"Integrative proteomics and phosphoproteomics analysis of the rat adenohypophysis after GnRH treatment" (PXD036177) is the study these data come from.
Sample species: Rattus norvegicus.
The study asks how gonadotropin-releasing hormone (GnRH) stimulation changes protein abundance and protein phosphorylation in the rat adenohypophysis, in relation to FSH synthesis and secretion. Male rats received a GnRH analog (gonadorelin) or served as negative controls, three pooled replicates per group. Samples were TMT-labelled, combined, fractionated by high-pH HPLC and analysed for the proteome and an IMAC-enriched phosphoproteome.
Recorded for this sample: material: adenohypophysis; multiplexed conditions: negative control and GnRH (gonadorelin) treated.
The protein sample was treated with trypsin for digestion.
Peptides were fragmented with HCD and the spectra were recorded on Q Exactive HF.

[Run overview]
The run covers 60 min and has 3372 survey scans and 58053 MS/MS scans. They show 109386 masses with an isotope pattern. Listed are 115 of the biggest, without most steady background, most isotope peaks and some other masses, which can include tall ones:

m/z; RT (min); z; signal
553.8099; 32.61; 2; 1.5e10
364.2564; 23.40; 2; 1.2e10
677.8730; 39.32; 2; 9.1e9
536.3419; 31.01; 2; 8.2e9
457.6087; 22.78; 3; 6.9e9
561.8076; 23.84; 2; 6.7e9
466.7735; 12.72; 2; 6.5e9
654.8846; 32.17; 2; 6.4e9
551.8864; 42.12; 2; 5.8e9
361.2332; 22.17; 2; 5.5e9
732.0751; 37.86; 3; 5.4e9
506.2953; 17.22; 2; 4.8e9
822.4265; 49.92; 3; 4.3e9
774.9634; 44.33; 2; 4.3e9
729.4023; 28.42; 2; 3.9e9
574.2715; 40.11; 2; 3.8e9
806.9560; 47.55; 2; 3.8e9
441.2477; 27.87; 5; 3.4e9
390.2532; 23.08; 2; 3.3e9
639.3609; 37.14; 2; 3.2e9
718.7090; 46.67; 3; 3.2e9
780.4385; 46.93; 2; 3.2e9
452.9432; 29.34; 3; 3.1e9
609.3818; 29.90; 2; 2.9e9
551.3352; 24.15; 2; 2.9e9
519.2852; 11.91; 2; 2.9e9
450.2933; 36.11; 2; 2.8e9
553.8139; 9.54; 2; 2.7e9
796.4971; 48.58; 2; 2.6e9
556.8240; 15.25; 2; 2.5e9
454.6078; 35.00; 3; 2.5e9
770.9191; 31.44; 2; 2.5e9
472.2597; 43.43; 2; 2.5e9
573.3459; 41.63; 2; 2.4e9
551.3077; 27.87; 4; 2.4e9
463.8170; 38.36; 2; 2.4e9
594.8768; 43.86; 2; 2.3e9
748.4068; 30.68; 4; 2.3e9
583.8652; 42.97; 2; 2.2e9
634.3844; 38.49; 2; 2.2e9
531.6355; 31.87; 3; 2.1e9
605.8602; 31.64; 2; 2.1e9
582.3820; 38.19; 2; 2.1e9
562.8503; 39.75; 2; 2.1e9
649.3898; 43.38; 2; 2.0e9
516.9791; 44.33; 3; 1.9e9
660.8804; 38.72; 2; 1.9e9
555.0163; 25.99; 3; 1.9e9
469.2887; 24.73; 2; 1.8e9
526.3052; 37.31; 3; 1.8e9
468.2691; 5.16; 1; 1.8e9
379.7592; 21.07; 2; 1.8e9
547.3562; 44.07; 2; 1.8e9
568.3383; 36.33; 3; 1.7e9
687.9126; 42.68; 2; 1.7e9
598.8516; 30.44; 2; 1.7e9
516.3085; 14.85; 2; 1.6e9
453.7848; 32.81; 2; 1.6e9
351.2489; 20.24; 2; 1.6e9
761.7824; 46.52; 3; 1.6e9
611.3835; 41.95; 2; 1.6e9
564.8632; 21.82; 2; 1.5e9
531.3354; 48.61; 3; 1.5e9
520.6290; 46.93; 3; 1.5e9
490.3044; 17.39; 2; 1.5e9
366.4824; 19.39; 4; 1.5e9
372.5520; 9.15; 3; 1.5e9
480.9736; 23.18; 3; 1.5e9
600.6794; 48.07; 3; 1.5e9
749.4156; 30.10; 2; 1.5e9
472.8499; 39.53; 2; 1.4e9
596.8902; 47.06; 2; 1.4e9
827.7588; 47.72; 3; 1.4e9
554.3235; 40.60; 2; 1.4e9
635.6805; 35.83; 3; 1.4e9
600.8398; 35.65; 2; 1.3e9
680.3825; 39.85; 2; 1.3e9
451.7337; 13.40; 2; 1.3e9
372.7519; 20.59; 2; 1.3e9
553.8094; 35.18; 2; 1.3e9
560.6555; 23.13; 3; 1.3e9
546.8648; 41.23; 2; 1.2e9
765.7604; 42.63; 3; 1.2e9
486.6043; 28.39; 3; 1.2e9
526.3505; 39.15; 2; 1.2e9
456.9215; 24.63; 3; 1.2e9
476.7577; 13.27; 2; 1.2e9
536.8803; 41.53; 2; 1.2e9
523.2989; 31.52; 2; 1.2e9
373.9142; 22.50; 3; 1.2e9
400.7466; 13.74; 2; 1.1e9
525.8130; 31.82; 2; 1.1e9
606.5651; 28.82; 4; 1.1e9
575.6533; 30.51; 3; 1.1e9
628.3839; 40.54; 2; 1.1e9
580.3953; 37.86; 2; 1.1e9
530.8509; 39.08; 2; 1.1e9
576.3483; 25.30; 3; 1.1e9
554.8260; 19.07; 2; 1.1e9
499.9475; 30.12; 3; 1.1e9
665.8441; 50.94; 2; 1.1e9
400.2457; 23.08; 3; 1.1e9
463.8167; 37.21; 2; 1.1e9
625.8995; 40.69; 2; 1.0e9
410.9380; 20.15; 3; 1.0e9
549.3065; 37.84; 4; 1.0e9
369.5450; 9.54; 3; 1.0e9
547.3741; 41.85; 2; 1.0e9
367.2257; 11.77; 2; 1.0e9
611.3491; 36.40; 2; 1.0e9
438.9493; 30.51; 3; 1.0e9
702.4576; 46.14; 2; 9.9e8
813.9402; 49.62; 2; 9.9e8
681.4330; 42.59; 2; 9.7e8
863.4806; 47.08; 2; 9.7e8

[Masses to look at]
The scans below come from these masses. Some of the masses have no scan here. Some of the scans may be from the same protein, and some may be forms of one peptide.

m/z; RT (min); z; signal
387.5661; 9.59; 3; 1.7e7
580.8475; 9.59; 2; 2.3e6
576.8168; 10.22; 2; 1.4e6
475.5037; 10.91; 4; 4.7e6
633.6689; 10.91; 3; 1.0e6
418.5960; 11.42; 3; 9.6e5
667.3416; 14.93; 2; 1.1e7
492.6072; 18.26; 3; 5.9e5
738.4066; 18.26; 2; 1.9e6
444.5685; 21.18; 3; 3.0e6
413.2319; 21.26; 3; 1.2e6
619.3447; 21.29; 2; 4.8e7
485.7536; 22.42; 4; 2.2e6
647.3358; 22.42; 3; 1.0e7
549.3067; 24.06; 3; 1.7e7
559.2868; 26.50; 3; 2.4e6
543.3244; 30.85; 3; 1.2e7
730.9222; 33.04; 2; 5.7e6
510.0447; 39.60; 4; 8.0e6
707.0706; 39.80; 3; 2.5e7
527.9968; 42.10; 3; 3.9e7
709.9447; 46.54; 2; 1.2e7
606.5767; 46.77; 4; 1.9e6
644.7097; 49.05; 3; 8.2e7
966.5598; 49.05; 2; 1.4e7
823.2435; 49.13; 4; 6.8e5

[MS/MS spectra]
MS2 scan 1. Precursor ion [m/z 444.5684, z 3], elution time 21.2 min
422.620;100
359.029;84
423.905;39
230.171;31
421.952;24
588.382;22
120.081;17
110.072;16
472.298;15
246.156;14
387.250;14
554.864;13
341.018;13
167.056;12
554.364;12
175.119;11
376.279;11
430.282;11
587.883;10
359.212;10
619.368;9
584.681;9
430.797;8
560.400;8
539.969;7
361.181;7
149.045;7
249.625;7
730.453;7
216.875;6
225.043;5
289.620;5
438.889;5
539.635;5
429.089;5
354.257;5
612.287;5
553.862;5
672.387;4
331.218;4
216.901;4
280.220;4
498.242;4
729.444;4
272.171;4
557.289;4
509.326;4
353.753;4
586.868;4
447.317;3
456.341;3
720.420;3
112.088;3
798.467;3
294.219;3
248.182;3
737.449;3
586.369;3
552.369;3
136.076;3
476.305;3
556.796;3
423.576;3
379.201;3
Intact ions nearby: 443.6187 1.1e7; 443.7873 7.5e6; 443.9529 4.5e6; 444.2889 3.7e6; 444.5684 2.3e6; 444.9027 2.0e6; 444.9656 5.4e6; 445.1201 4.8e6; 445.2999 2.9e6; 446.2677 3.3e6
Explained peaks:
y1 175.119
y2 246.156
y3 361.181
y4 498.242
y4++ 249.625
y5 612.287
b1 359.212
b2 472.298
b3 619.368
b4 720.420
a1 331.218
p-NH3+++ 438.889
H immonium 110.072
R-NH3 immonium 112.088
F immonium 120.081
whole tag 230.171
Match: [TMT6plex]-ELFTNHDAR
How sure: secure, 99%

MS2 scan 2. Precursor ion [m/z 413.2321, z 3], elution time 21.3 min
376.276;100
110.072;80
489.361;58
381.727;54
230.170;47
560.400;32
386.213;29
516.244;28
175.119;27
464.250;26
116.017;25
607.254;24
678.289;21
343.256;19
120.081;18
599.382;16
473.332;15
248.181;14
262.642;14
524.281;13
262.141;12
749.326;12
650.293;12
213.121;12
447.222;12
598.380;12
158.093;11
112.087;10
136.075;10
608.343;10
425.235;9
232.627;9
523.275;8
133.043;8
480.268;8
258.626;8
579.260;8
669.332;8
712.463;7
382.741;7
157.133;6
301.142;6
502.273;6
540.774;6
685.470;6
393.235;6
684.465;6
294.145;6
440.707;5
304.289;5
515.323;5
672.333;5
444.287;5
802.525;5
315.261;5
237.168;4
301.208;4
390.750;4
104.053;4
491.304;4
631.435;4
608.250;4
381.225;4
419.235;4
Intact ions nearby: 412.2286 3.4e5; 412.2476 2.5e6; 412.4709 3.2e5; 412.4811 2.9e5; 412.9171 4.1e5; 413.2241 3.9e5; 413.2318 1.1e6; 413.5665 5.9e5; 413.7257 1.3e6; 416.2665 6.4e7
Explained peaks:
y1 376.276
y2 489.361
y3 560.400
y4 631.435
b2 447.222
b3 607.254
b4 678.289
b5 749.326
a3 579.260
a4 650.293
C(cam) immonium 133.043
whole tag 230.170
Match: [TMT6plex]-GC[Carbamidomethyl]C[Carbamidomethyl]AALK[TMT6plex]
How sure: secure, 99%

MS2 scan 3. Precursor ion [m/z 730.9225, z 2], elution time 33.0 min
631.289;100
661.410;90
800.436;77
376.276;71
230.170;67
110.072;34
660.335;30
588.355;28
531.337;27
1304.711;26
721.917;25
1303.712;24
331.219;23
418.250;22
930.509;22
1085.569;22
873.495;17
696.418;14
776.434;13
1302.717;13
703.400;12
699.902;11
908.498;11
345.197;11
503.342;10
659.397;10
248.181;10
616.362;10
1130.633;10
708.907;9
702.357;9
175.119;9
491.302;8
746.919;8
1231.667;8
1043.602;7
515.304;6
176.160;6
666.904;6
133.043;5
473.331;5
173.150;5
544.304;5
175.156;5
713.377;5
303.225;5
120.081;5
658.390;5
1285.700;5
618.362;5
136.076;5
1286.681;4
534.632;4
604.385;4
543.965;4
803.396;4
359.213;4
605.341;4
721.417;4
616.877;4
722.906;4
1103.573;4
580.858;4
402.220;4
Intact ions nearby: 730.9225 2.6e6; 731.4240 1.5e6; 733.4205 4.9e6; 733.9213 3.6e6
Explained peaks:
y1 376.276
y2 491.302
y3 604.385
y4 661.410
y5 776.434
b2 515.304
b5 800.436
b8 1085.569
p-H2O++ 721.917
whole tag 230.170
Match: [Acetyl]-DK[TMT6plex]AVDGLDK[TMT6plex]
How sure: secure, 99%

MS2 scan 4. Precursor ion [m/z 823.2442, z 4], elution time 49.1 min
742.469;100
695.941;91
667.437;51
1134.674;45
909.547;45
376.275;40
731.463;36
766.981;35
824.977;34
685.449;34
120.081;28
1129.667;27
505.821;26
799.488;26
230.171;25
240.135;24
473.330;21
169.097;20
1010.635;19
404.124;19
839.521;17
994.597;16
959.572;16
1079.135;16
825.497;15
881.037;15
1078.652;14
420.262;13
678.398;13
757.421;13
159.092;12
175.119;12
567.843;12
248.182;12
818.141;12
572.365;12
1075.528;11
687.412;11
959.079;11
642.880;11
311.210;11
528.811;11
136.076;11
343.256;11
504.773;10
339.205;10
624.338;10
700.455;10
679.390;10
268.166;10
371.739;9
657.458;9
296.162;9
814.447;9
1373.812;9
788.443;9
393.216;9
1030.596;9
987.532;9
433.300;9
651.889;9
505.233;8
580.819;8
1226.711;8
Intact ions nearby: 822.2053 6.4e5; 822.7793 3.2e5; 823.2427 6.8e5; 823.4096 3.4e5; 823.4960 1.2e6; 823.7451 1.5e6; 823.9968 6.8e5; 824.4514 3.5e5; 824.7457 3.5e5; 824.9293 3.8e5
Explained peaks:
y1 376.275
y4 700.455
y7 1010.635
y7++ 505.821
y10++ 667.437
y11++ 695.941
y12++ 731.463
y13++ 766.981
y15++ 881.037
y16++ 909.547
y17++ 959.079
y18++ 994.597
y20++ 1078.652
b1 343.256
b4 572.365
b5 685.449
b6 742.469
b7 839.521
b10 1134.674
b13 1373.812
internal-PA 169.097
internal-PAA 240.135
internal-LGP 268.166
internal-PPT 296.162
internal-PAAV 339.205
internal-PPPT 393.216
whole tag 230.171
Match: [TMT6plex]-LTAGLGPPPTPAAVGLDAAGPLLPGRPQVK[TMT6plex]
How sure: secure, 99%

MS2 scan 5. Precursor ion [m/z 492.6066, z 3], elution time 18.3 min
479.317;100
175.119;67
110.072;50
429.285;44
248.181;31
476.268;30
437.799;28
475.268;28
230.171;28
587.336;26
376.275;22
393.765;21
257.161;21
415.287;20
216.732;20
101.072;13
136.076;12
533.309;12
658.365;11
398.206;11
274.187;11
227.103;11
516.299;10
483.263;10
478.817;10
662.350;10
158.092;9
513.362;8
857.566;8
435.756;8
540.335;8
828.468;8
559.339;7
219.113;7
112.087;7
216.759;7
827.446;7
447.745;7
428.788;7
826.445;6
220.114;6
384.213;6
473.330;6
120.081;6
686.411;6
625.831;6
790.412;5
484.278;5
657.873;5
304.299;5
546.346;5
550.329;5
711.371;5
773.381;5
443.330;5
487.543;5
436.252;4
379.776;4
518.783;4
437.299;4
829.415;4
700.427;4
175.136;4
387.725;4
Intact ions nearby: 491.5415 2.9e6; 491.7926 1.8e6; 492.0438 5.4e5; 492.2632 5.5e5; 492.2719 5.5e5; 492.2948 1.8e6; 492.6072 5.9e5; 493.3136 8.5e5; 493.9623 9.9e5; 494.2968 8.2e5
Explained peaks:
y1 175.119
y5 533.309
y6 662.350
y7 790.412
b4 516.299
b5 587.336
b6 686.411
y1-NH3 158.092
y7-NH3 773.381
a5 559.339
Q immonium 101.072
R-NH3 immonium 112.087
whole tag 230.171
Match: [TMT6plex]-GTAGAVQEGSITR
How sure: secure, 99%

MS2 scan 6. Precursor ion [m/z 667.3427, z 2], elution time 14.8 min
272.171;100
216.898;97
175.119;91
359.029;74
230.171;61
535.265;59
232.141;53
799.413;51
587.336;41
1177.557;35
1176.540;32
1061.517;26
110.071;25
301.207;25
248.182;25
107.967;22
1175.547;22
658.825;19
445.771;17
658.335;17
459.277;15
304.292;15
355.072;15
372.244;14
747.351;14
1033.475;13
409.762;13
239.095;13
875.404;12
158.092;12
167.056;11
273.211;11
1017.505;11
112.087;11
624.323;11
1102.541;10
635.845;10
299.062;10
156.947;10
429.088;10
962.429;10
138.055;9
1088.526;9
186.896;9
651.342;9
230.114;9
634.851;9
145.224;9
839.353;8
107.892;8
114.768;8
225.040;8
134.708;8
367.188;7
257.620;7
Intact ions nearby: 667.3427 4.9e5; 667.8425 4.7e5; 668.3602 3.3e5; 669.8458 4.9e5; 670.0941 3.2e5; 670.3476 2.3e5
Explained peaks:
y1 175.119
y5 535.265
y7 747.351
y8 875.404
y9 962.429
y10 1033.475
b1 301.207
b2 372.244
b3 459.277
b4 587.336
b6 799.413
b9 1088.526
y1-NH3 158.092
a1 273.211
p-H2O++ 658.335
p-NH3++ 658.825
internal-SAA 230.114
R-NH3 immonium 112.087
whole tag 230.171
Match: [TMT6plex]-AASQPDMSAAR
How sure: secure, 99%

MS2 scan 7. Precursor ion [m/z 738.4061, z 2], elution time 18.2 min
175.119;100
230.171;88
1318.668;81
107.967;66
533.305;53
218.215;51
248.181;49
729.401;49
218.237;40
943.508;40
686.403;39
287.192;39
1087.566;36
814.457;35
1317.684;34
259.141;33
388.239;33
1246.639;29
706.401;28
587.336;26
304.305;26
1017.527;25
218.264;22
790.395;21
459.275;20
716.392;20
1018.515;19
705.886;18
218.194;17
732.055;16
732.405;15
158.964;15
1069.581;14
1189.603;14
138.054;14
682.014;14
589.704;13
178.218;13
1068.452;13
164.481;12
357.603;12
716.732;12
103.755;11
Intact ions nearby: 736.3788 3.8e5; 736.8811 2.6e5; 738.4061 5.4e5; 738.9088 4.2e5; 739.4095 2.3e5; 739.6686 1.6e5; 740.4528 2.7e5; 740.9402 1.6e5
Same neutral mass as scan 5, at another charge and at about the same time. The peaks in common include that scan's b5, b6, y1, y5 and y7.
Explained peaks:
y1 175.119
y5 533.305
y7 790.395
y10 1017.527
y12 1189.603
b1 287.192
b2 388.239
b3 459.275
b5 587.336
b6 686.403
b7 814.457
b8 943.508
b10 1087.566
y2-NH3 259.141
p-H2O++ 729.401
whole tag 230.171
Match: [TMT6plex]-GTAGAVQEGSITR
How sure: secure, 99%

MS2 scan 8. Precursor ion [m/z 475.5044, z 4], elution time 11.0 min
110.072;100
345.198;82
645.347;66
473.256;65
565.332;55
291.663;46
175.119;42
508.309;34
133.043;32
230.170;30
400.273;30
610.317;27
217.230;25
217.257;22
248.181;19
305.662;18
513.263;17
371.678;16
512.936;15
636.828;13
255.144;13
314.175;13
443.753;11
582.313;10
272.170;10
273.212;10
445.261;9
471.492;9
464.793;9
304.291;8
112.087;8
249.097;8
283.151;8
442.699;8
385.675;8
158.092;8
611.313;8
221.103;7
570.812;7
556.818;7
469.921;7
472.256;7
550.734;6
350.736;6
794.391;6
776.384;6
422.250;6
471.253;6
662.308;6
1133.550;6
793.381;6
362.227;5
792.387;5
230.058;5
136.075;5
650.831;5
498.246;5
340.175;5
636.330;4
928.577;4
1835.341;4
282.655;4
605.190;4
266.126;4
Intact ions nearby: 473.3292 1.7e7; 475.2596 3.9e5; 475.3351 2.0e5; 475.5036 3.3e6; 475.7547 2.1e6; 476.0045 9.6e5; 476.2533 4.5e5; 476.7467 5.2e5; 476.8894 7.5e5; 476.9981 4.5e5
Explained peaks:
y1 175.119
y2 272.170
y4++ 350.736
y5++ 400.273
y6 928.577
y6++ 464.793
y7++ 508.309
y8++ 565.332
y9++ 645.347
b1 345.198
b2 473.256
b3 610.317
b3++ 305.662
b4++ 385.675
b5++ 442.699
b7++ 550.734
y1-NH3 158.092
y2-NH3 255.144
y8-NH3++ 556.818
y9-NH3++ 636.828
a2 445.261
p-NH3++++ 471.253
internal-QH 266.126
H immonium 110.072
R-NH3 immonium 112.087
C(cam) immonium 133.043
whole tag 230.170
Match: [TMT6plex]-DQHC[Carbamidomethyl]NSEVAK[TMT6plex]PR
How sure: secure, 99%

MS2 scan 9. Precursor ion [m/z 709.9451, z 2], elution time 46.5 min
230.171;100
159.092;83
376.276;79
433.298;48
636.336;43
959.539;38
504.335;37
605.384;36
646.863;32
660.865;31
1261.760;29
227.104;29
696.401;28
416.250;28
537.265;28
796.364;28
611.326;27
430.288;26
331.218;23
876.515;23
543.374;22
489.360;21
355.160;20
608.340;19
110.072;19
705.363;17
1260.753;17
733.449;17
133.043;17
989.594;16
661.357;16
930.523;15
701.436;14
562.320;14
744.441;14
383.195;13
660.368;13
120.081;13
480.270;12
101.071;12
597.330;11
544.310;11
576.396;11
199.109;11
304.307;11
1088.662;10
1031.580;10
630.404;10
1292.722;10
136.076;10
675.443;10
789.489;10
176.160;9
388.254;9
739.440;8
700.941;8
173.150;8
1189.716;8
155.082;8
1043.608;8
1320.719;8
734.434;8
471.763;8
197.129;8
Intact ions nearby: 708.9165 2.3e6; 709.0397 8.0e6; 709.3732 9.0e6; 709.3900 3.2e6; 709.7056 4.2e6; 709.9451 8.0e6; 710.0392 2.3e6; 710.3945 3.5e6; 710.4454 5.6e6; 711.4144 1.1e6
Explained peaks:
y1 376.276
y2 489.360
y3 675.443
y4 789.489
y5 876.515
y6 989.594
y7 1088.662
b1 331.218
b2 430.288
b3 543.374
b4 630.404
b5 744.441
b6 930.523
b7 1043.608
p-H2O++ 700.941
p-NH3++ 701.436
W immonium 159.092
whole tag 230.171
Match: [TMT6plex]-TVISNWIK[TMT6plex]
How sure: secure, 99%

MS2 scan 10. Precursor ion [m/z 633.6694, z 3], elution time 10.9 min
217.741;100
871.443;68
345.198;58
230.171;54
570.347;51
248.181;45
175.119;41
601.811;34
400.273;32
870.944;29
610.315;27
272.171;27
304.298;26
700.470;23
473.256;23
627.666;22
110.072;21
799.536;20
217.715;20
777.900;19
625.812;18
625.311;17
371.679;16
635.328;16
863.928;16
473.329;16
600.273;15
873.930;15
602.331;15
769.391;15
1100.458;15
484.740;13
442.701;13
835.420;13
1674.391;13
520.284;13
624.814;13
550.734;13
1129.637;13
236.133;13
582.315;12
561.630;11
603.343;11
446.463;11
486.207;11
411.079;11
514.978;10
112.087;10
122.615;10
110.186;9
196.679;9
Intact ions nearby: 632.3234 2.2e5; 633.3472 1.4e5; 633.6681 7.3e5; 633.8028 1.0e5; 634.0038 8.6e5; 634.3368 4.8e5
The same neutral mass as scan 8, in a different charge state and at about the same time. Recurring here: scan 8's b1, b2, b3, b5++, b7++, y1, y2 and y5++.
Explained peaks:
y1 175.119
y2 272.171
y4 700.470
y5 799.536
y5++ 400.273
y8 1129.637
y11++ 777.900
b1 345.198
b2 473.256
b3 610.315
b5++ 442.701
b6++ 486.207
b7 1100.458
b7++ 550.734
b8++ 600.273
y11-NH3++ 769.391
a3 582.315
p-H2O+++ 627.666
H immonium 110.072
R-NH3 immonium 112.087
whole tag 230.171
Match: [TMT6plex]-DQHC[Carbamidomethyl]NSEVAK[TMT6plex]PR
How sure: secure, 99%

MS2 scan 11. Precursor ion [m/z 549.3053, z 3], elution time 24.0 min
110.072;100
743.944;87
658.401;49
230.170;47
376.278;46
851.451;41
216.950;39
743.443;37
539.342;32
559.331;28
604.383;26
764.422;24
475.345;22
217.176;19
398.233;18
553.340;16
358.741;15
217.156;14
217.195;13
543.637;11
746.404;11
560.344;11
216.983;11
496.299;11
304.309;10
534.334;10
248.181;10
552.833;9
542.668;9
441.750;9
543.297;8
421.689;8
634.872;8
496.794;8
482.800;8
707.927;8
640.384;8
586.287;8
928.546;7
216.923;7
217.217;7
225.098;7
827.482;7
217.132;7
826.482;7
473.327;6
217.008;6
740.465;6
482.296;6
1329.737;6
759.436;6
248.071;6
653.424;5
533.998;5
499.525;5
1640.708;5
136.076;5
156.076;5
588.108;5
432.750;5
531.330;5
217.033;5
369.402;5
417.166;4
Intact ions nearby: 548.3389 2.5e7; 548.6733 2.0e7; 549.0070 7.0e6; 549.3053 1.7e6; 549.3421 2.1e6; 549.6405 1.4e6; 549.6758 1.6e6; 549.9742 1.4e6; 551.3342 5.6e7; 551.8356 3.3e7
Explained peaks:
y1 376.278
y2 475.345
y4 764.422
y5 851.451
b3 559.331
b4 658.401
b5++ 398.233
b6++ 441.750
b8++ 586.287
y4-H2O 746.404
b4-H2O 640.384
p-NH3+++ 543.637
internal-HS 225.098
internal-SC[Carbamidomethyl] 248.071
H immonium 110.072
whole tag 230.170
Match: [TMT6plex]-ELSVHSC[Carbamidomethyl]EVK[TMT6plex]
How sure: secure, 99%

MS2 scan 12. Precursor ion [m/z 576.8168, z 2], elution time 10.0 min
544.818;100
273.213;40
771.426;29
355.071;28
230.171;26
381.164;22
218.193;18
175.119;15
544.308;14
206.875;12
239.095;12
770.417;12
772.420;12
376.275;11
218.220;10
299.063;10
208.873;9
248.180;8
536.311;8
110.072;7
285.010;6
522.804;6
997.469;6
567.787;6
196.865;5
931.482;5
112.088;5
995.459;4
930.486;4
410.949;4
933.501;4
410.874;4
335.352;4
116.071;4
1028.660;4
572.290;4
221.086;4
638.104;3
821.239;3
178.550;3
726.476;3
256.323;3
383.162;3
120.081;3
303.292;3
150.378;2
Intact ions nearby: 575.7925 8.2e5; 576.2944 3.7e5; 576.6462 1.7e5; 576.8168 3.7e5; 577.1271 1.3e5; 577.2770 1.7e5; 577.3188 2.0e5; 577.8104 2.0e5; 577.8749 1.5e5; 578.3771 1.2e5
Explained peaks: -
Match: none found

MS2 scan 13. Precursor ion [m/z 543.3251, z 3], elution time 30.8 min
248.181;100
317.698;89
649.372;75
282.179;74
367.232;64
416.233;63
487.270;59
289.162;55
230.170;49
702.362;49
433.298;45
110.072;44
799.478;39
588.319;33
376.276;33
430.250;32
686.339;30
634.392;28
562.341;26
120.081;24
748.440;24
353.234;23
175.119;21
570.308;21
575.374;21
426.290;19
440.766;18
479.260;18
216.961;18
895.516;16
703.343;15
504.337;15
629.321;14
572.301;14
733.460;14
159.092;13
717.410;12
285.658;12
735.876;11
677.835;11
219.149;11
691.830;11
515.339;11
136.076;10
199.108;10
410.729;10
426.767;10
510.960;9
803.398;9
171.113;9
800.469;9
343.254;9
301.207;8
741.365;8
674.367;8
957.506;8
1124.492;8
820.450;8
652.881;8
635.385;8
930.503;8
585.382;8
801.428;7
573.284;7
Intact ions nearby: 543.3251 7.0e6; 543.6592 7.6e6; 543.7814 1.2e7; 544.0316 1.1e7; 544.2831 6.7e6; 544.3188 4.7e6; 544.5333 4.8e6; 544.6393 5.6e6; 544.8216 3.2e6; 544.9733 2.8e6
Explained peaks:
y1 376.276
y2 433.298
y3 562.341
y4 649.372
y5 748.440
y6 895.516
b2 426.290
b3++ 282.179
b4 634.392
b4++ 317.698
b5 733.460
b5++ 367.232
b6++ 440.766
H immonium 110.072
F immonium 120.081
whole tag 230.170
Match: [TMT6plex]-PVHAVFVSEGK[TMT6plex]
How sure: secure, 99%

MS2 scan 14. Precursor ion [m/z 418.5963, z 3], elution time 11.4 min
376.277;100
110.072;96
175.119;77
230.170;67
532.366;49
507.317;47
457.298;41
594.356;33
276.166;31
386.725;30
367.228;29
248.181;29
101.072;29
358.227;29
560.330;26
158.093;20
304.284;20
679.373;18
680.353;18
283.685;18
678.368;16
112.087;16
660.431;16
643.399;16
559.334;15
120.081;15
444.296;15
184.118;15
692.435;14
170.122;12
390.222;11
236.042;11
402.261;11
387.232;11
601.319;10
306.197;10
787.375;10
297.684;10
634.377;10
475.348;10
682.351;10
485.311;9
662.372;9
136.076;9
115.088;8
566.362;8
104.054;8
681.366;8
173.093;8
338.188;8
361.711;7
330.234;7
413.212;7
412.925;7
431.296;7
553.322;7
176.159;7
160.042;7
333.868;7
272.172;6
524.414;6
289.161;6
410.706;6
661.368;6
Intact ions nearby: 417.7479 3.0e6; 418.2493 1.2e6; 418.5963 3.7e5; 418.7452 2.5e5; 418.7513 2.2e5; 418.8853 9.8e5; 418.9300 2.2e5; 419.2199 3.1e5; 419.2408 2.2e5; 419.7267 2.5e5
Explained peaks:
y1 376.277
y2 475.348
y3 532.366
y4 660.431
b1 358.227
b2 457.298
b3 594.356
b3++ 297.684
b4++ 361.711
b5++ 390.222
y4-NH3 643.399
a1 330.234
a3 566.362
p-NH3+++ 412.925
Q immonium 101.072
H immonium 110.072
whole tag 230.170
Match: [TMT6plex]-QVHQGVK[TMT6plex]
How sure: secure, 99%

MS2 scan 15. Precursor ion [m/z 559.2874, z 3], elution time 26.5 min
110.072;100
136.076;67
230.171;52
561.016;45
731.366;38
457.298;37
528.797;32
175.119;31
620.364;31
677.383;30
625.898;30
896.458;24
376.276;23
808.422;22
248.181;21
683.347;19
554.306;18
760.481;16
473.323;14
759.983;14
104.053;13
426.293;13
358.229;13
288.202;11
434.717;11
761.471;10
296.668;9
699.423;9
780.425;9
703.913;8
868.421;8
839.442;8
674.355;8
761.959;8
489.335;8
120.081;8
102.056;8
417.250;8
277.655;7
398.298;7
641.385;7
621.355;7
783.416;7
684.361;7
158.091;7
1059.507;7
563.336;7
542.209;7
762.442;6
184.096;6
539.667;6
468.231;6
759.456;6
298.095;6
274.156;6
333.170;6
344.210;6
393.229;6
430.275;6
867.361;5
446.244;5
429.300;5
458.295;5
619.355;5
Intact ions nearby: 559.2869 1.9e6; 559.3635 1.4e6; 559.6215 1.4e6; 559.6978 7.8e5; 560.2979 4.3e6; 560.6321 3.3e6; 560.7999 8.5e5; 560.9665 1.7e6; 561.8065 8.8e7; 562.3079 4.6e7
Explained peaks:
y1 175.119
y4 430.275
y6 674.355
y7 731.366
y8 868.421
y8++ 434.717
b1 393.229
b3 563.336
b4 677.383
b5 808.422
y1-NH3 158.091
a5 780.425
E immonium 102.056
M immonium 104.053
H immonium 110.072
Y immonium 136.076
whole tag 230.171
Match: [TMT6plex]-YIGNMHGN[Deamidated]EVVGR
How sure: probable, 95%

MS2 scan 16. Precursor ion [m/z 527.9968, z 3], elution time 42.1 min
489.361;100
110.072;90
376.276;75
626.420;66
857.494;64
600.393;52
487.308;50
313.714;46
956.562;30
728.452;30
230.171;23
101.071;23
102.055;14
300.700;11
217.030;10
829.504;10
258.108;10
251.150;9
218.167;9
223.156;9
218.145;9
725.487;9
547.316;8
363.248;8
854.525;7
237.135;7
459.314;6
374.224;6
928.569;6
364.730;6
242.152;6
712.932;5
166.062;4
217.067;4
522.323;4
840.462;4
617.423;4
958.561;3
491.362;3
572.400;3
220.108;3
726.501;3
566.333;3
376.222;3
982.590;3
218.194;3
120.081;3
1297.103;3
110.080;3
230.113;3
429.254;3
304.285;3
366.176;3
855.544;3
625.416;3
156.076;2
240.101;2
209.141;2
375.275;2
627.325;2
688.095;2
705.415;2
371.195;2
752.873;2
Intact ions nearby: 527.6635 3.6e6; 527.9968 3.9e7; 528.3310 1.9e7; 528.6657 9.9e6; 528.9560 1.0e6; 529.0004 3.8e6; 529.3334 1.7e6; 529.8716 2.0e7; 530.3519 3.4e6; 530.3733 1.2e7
Explained peaks:
y1 376.276
y2 489.361
y3 626.420
y3++ 313.714
y4 725.487
y4++ 363.248
y5 854.525
y6 982.590
b2 374.224
b3 487.308
b4 600.393
b5 728.452
b6 857.494
b7 956.562
b8++ 547.316
b6-NH3 840.462
a3 459.314
a4 572.400
a6 829.504
a7 928.569
p-NH3+++ 522.323
internal-VH-CO 209.141
internal-HL-CO 223.156
internal-QE-CO 230.113
internal-VH 237.135
internal-LQ 242.152
internal-HL 251.150
internal-QE 258.108
internal-EVH 366.176
internal-LQE 371.195
Q immonium 101.071
E immonium 102.055
H immonium 110.072
whole tag 230.171
Match: [TMT6plex]-GSILQEVHLK[TMT6plex]
How sure: secure, 99%

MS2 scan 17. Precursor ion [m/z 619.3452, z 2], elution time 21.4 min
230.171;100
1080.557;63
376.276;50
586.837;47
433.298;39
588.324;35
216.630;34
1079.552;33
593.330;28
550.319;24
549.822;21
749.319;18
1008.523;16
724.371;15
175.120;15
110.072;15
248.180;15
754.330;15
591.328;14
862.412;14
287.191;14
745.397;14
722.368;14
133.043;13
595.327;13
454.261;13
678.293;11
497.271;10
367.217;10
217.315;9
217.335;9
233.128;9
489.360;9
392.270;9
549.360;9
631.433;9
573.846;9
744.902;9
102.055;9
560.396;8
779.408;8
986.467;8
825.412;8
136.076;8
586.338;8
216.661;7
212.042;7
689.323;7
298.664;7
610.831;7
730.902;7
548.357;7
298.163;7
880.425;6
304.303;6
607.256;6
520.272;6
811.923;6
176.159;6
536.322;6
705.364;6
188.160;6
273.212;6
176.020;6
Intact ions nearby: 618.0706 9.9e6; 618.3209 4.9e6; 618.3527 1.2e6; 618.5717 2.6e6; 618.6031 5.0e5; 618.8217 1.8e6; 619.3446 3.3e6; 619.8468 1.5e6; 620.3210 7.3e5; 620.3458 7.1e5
Same neutral mass as scan 2, at another charge and at about the same time. The peaks in common include scan 2's b3, b4, y1, y2, y3 and y4.
Explained peaks:
y1 376.276
y2 489.360
y3 560.396
y4 631.433
b1 287.191
b3 607.256
b4 678.293
b6 862.412
p-NH3++ 610.831
C(cam) immonium 133.043
whole tag 230.171
Match: [TMT6plex]-GC[Carbamidomethyl]C[Carbamidomethyl]AALK[TMT6plex]
How sure: probable, 90%

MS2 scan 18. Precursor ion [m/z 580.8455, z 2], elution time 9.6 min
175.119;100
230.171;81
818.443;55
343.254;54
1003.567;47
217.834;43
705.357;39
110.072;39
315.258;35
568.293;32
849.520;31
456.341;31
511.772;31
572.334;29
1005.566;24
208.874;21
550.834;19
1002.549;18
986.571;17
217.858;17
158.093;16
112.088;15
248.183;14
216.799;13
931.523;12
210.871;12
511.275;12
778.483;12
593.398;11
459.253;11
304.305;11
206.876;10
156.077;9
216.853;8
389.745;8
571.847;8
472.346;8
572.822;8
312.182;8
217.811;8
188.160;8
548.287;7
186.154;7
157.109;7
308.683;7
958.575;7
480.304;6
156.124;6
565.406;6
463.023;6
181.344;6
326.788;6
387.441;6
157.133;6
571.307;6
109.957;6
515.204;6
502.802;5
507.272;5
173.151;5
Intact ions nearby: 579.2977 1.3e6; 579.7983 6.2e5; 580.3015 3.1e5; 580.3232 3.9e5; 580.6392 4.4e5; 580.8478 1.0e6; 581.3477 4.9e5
Explained peaks:
y1 175.119
y2 312.182
y5 511.275
y6 568.293
y7 705.357
y8 818.443
b1 343.254
b2 456.341
b3 593.398
b6 778.483
b6++ 389.745
b7 849.520
b8 986.571
y1-H2O 157.109
y1-NH3 158.093
a1 315.258
a3 565.406
p-H2O++ 571.847
p-NH3++ 572.334
H immonium 110.072
R-NH3 immonium 112.088
whole tag 230.171
Match: [TMT6plex]-ILHGGAAHR
How sure: secure, 99%

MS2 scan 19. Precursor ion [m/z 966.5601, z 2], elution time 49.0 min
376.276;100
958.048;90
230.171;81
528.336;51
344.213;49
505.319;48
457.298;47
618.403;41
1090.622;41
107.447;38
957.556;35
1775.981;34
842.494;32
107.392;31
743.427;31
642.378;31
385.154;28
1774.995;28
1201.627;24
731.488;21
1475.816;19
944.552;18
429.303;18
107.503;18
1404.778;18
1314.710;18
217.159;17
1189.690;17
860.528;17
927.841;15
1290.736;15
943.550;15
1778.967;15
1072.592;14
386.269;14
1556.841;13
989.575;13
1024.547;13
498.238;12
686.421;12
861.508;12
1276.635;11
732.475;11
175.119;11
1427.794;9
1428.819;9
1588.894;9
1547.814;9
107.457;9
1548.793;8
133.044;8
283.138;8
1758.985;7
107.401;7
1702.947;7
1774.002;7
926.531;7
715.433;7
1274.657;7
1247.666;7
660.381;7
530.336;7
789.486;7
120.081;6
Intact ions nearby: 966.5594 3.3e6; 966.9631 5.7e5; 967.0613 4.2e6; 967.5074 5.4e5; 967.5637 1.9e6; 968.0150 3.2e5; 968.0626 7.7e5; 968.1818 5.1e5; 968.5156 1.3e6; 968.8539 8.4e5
Explained peaks:
y1 376.276
y2 505.319
y3 618.403
y4 731.488
y5 860.528
y6 989.575
y7 1090.622
y8 1189.690
y9 1290.736
y10 1404.778
y11 1475.816
y12 1588.894
b1 344.213
b2 457.298
b3 528.336
b4 642.378
b5 743.427
b6 842.494
b7 943.550
b8 1072.592
b9 1201.627
b10 1314.710
b11 1427.794
b12 1556.841
a2 429.303
a5 715.433
p-H2O++ 957.556
p-NH3++ 958.048
whole tag 230.171
Match: [TMT6plex]-NLANTVTEEILEK[TMT6plex]
How sure: secure, 99%

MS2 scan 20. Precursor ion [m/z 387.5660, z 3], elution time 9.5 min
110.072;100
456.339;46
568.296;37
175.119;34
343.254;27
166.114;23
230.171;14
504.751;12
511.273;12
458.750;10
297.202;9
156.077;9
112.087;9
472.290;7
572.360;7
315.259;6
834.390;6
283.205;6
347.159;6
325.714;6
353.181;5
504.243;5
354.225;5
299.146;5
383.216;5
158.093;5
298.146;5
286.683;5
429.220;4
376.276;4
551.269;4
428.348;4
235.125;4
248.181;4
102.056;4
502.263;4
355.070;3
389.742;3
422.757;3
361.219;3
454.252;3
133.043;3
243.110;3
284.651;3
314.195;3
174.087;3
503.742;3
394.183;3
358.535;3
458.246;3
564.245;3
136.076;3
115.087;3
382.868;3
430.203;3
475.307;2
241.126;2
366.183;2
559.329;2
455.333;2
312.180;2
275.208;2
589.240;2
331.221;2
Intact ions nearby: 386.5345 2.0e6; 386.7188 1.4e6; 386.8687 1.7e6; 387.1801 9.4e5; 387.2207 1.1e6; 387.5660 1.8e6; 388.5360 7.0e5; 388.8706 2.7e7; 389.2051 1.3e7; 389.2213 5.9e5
The same neutral mass as scan 18, in a different charge state and at about the same time. Recurring here: that scan's b1, b2, b6++, y1, y2, y5 and y6.
Explained peaks:
y1 175.119
y2 312.180
y3 383.216
y4 454.252
y5 511.273
y6 568.296
y6++ 284.651
y7++ 353.181
b1 343.254
b2 456.339
b3++ 297.202
b4++ 325.714
b5++ 354.225
b6++ 389.742
y1-NH3 158.093
y6-NH3 551.269
a1 315.259
a2 428.348
H immonium 110.072
R-NH3 immonium 112.087
whole tag 230.171
Match: [TMT6plex]-ILHGGAAHR
How sure: secure, 99%

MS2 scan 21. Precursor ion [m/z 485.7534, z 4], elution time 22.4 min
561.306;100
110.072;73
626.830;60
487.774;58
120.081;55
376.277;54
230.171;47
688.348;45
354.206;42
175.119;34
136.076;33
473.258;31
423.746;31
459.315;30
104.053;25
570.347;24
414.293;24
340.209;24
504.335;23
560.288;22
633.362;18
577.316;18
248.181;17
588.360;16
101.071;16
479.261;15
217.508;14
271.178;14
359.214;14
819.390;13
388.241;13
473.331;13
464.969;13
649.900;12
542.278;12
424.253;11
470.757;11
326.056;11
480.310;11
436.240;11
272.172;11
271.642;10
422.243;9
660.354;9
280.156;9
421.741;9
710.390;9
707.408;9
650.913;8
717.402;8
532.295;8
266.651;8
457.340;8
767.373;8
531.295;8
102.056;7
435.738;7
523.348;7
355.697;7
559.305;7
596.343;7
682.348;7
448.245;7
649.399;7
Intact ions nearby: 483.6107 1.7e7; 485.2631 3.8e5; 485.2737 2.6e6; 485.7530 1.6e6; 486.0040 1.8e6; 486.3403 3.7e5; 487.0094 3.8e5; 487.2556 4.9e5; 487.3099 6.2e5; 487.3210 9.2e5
Explained peaks:
y1 376.277
y3 633.362
y5++ 423.746
y6++ 487.774
y7++ 561.306
y8++ 626.830
b1 359.214
b2 473.258
b3 560.288
b4 688.348
b5 819.390
y6-NH3++ 479.261
y9-NH3++ 682.348
b3-H2O 542.278
a3 532.295
a4 660.354
Q immonium 101.071
E immonium 102.056
M immonium 104.053
F immonium 120.081
whole tag 230.171
Match: [TMT6plex]-ENSQMFQGRPC[Carbamidomethyl]K[TMT6plex]
How sure: secure, 99%

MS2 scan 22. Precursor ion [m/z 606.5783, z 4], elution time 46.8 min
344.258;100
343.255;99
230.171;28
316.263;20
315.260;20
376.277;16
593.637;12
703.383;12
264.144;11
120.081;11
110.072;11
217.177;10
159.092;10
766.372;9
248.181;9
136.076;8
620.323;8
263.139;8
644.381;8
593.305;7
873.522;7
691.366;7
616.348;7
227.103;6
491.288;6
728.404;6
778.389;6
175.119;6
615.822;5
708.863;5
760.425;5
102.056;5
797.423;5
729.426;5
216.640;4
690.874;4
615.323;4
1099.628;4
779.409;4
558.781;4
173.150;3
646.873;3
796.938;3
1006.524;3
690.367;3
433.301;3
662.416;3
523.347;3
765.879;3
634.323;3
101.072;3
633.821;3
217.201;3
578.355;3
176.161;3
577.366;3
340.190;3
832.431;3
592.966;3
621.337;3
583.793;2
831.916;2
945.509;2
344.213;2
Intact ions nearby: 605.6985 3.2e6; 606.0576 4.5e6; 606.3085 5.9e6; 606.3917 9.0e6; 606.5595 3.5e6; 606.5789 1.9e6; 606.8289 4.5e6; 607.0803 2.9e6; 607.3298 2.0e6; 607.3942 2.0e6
Explained peaks: -
Match: not identified

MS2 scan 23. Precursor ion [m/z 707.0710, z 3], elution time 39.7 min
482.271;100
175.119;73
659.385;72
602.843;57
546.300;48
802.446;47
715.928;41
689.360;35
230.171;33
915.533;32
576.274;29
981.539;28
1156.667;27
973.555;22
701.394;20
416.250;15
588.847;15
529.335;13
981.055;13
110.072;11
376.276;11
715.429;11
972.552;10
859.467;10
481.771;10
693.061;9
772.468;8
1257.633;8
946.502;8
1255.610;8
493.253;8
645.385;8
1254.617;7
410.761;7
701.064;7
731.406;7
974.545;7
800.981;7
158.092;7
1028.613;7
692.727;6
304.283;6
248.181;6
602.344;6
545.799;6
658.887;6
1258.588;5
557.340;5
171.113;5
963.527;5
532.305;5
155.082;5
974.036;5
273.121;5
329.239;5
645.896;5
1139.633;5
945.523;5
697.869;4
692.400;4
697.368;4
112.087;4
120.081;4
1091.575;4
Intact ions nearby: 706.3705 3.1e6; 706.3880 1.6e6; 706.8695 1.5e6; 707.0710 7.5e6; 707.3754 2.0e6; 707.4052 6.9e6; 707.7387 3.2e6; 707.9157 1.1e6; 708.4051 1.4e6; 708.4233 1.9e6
Explained peaks:
y1 175.119
y5 576.274
y6 689.360
y7 802.446
y8 915.533
y9 1028.613
y10 1156.667
b4 963.527
b4++ 482.271
b5++ 546.300
b6++ 602.843
b7++ 659.385
b8++ 715.928
b9++ 772.468
b10++ 800.981
y1-NH3 158.092
y2-NH3 273.121
y10-NH3 1139.633
b4-H2O 945.523
b4-NH3 946.502
p-H2O+++ 701.064
p-NH3+++ 701.394
internal-LG 171.113
R-NH3 immonium 112.087
whole tag 230.171
Match: [TMT6plex]-K[TMT6plex]C[Carbamidomethyl]TDQLLLLGQTDR
How sure: secure, 99%

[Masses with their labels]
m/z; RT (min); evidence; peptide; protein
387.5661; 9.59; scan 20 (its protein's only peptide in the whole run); [TMT6plex]-ILHGGAAHR; Mpp1 (rests on one peptide)
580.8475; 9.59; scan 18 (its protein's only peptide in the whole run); [TMT6plex]-ILHGGAAHR; Mpp1 (rests on one peptide)
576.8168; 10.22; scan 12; unassigned; -
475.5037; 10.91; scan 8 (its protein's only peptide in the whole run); [TMT6plex]-DQHC[Carbamidomethyl]NSEVAK[TMT6plex]PR; Cnst (rests on one peptide)
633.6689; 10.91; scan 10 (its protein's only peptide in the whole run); [TMT6plex]-DQHC[Carbamidomethyl]NSEVAK[TMT6plex]PR; Cnst (rests on one peptide)
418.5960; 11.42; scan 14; [TMT6plex]-QVHQGVK[TMT6plex]; Cpd
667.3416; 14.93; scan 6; [TMT6plex]-AASQPDMSAAR; Ncor1
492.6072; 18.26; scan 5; [TMT6plex]-GTAGAVQEGSITR; Ncor1
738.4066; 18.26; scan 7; [TMT6plex]-GTAGAVQEGSITR; Ncor1
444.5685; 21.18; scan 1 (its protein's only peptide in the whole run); [TMT6plex]-ELFTNHDAR; Bcar3 (rests on one peptide)
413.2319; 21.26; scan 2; [TMT6plex]-GC[Carbamidomethyl]C[Carbamidomethyl]AALK[TMT6plex]; Ahcyl1
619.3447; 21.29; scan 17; [TMT6plex]-GC[Carbamidomethyl]C[Carbamidomethyl]AALK[TMT6plex]; Ahcyl1
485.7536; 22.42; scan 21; [TMT6plex]-ENSQMFQGRPC[Carbamidomethyl]K[TMT6plex]; Cpd
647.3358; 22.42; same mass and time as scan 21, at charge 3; [TMT6plex]-ENSQMFQGRPC[Carbamidomethyl]K[TMT6plex]; Cpd
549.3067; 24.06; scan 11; [TMT6plex]-ELSVHSC[Carbamidomethyl]EVK[TMT6plex]; Wdr11
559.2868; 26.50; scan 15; [TMT6plex]-YIGNMHGN[Deamidated]EVVGR; Cpd
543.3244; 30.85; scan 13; [TMT6plex]-PVHAVFVSEGK[TMT6plex]; Coro1a
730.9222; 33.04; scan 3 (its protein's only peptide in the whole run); [Acetyl]-DK[TMT6plex]AVDGLDK[TMT6plex]; Phactr2 (rests on one peptide)
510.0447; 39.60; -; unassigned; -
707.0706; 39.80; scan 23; [TMT6plex]-K[TMT6plex]C[Carbamidomethyl]TDQLLLLGQTDR; Wdr11
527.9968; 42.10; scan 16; [TMT6plex]-GSILQEVHLK[TMT6plex]; Wdr11
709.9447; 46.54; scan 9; [TMT6plex]-TVISNWIK[TMT6plex]; Crnkl1
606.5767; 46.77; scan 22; unassigned; -
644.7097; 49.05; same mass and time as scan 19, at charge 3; [TMT6plex]-NLANTVTEEILEK[TMT6plex]; Syncrip
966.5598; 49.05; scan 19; [TMT6plex]-NLANTVTEEILEK[TMT6plex]; Syncrip
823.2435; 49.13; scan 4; [TMT6plex]-LTAGLGPPPTPAAVGLDAAGPLLPGRPQVK[TMT6plex]; Cpd

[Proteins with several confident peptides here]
- Scans 4, 14, 15 and 21: 4 peptides of Carboxypeptidase D (Cpd, Q9JHW1). These scans cover residues 104-133, 559-571, 710-721 and 791-797 of its 1378 residues.
- Scans 5, 6 and 7: 2 peptides of Nuclear receptor co-repressor 1 (Ncor1, A0ABK0M011). These scans cover residues 1082-1092 and 1225-1237 of its 2547 residues.
- Scans 11, 16 and 23: 3 peptides of WD repeat domain 11 (Wdr11, A0A8I6ACB1). These scans cover residues 444-453, 510-519 and 999-1012 of its 1224 residues.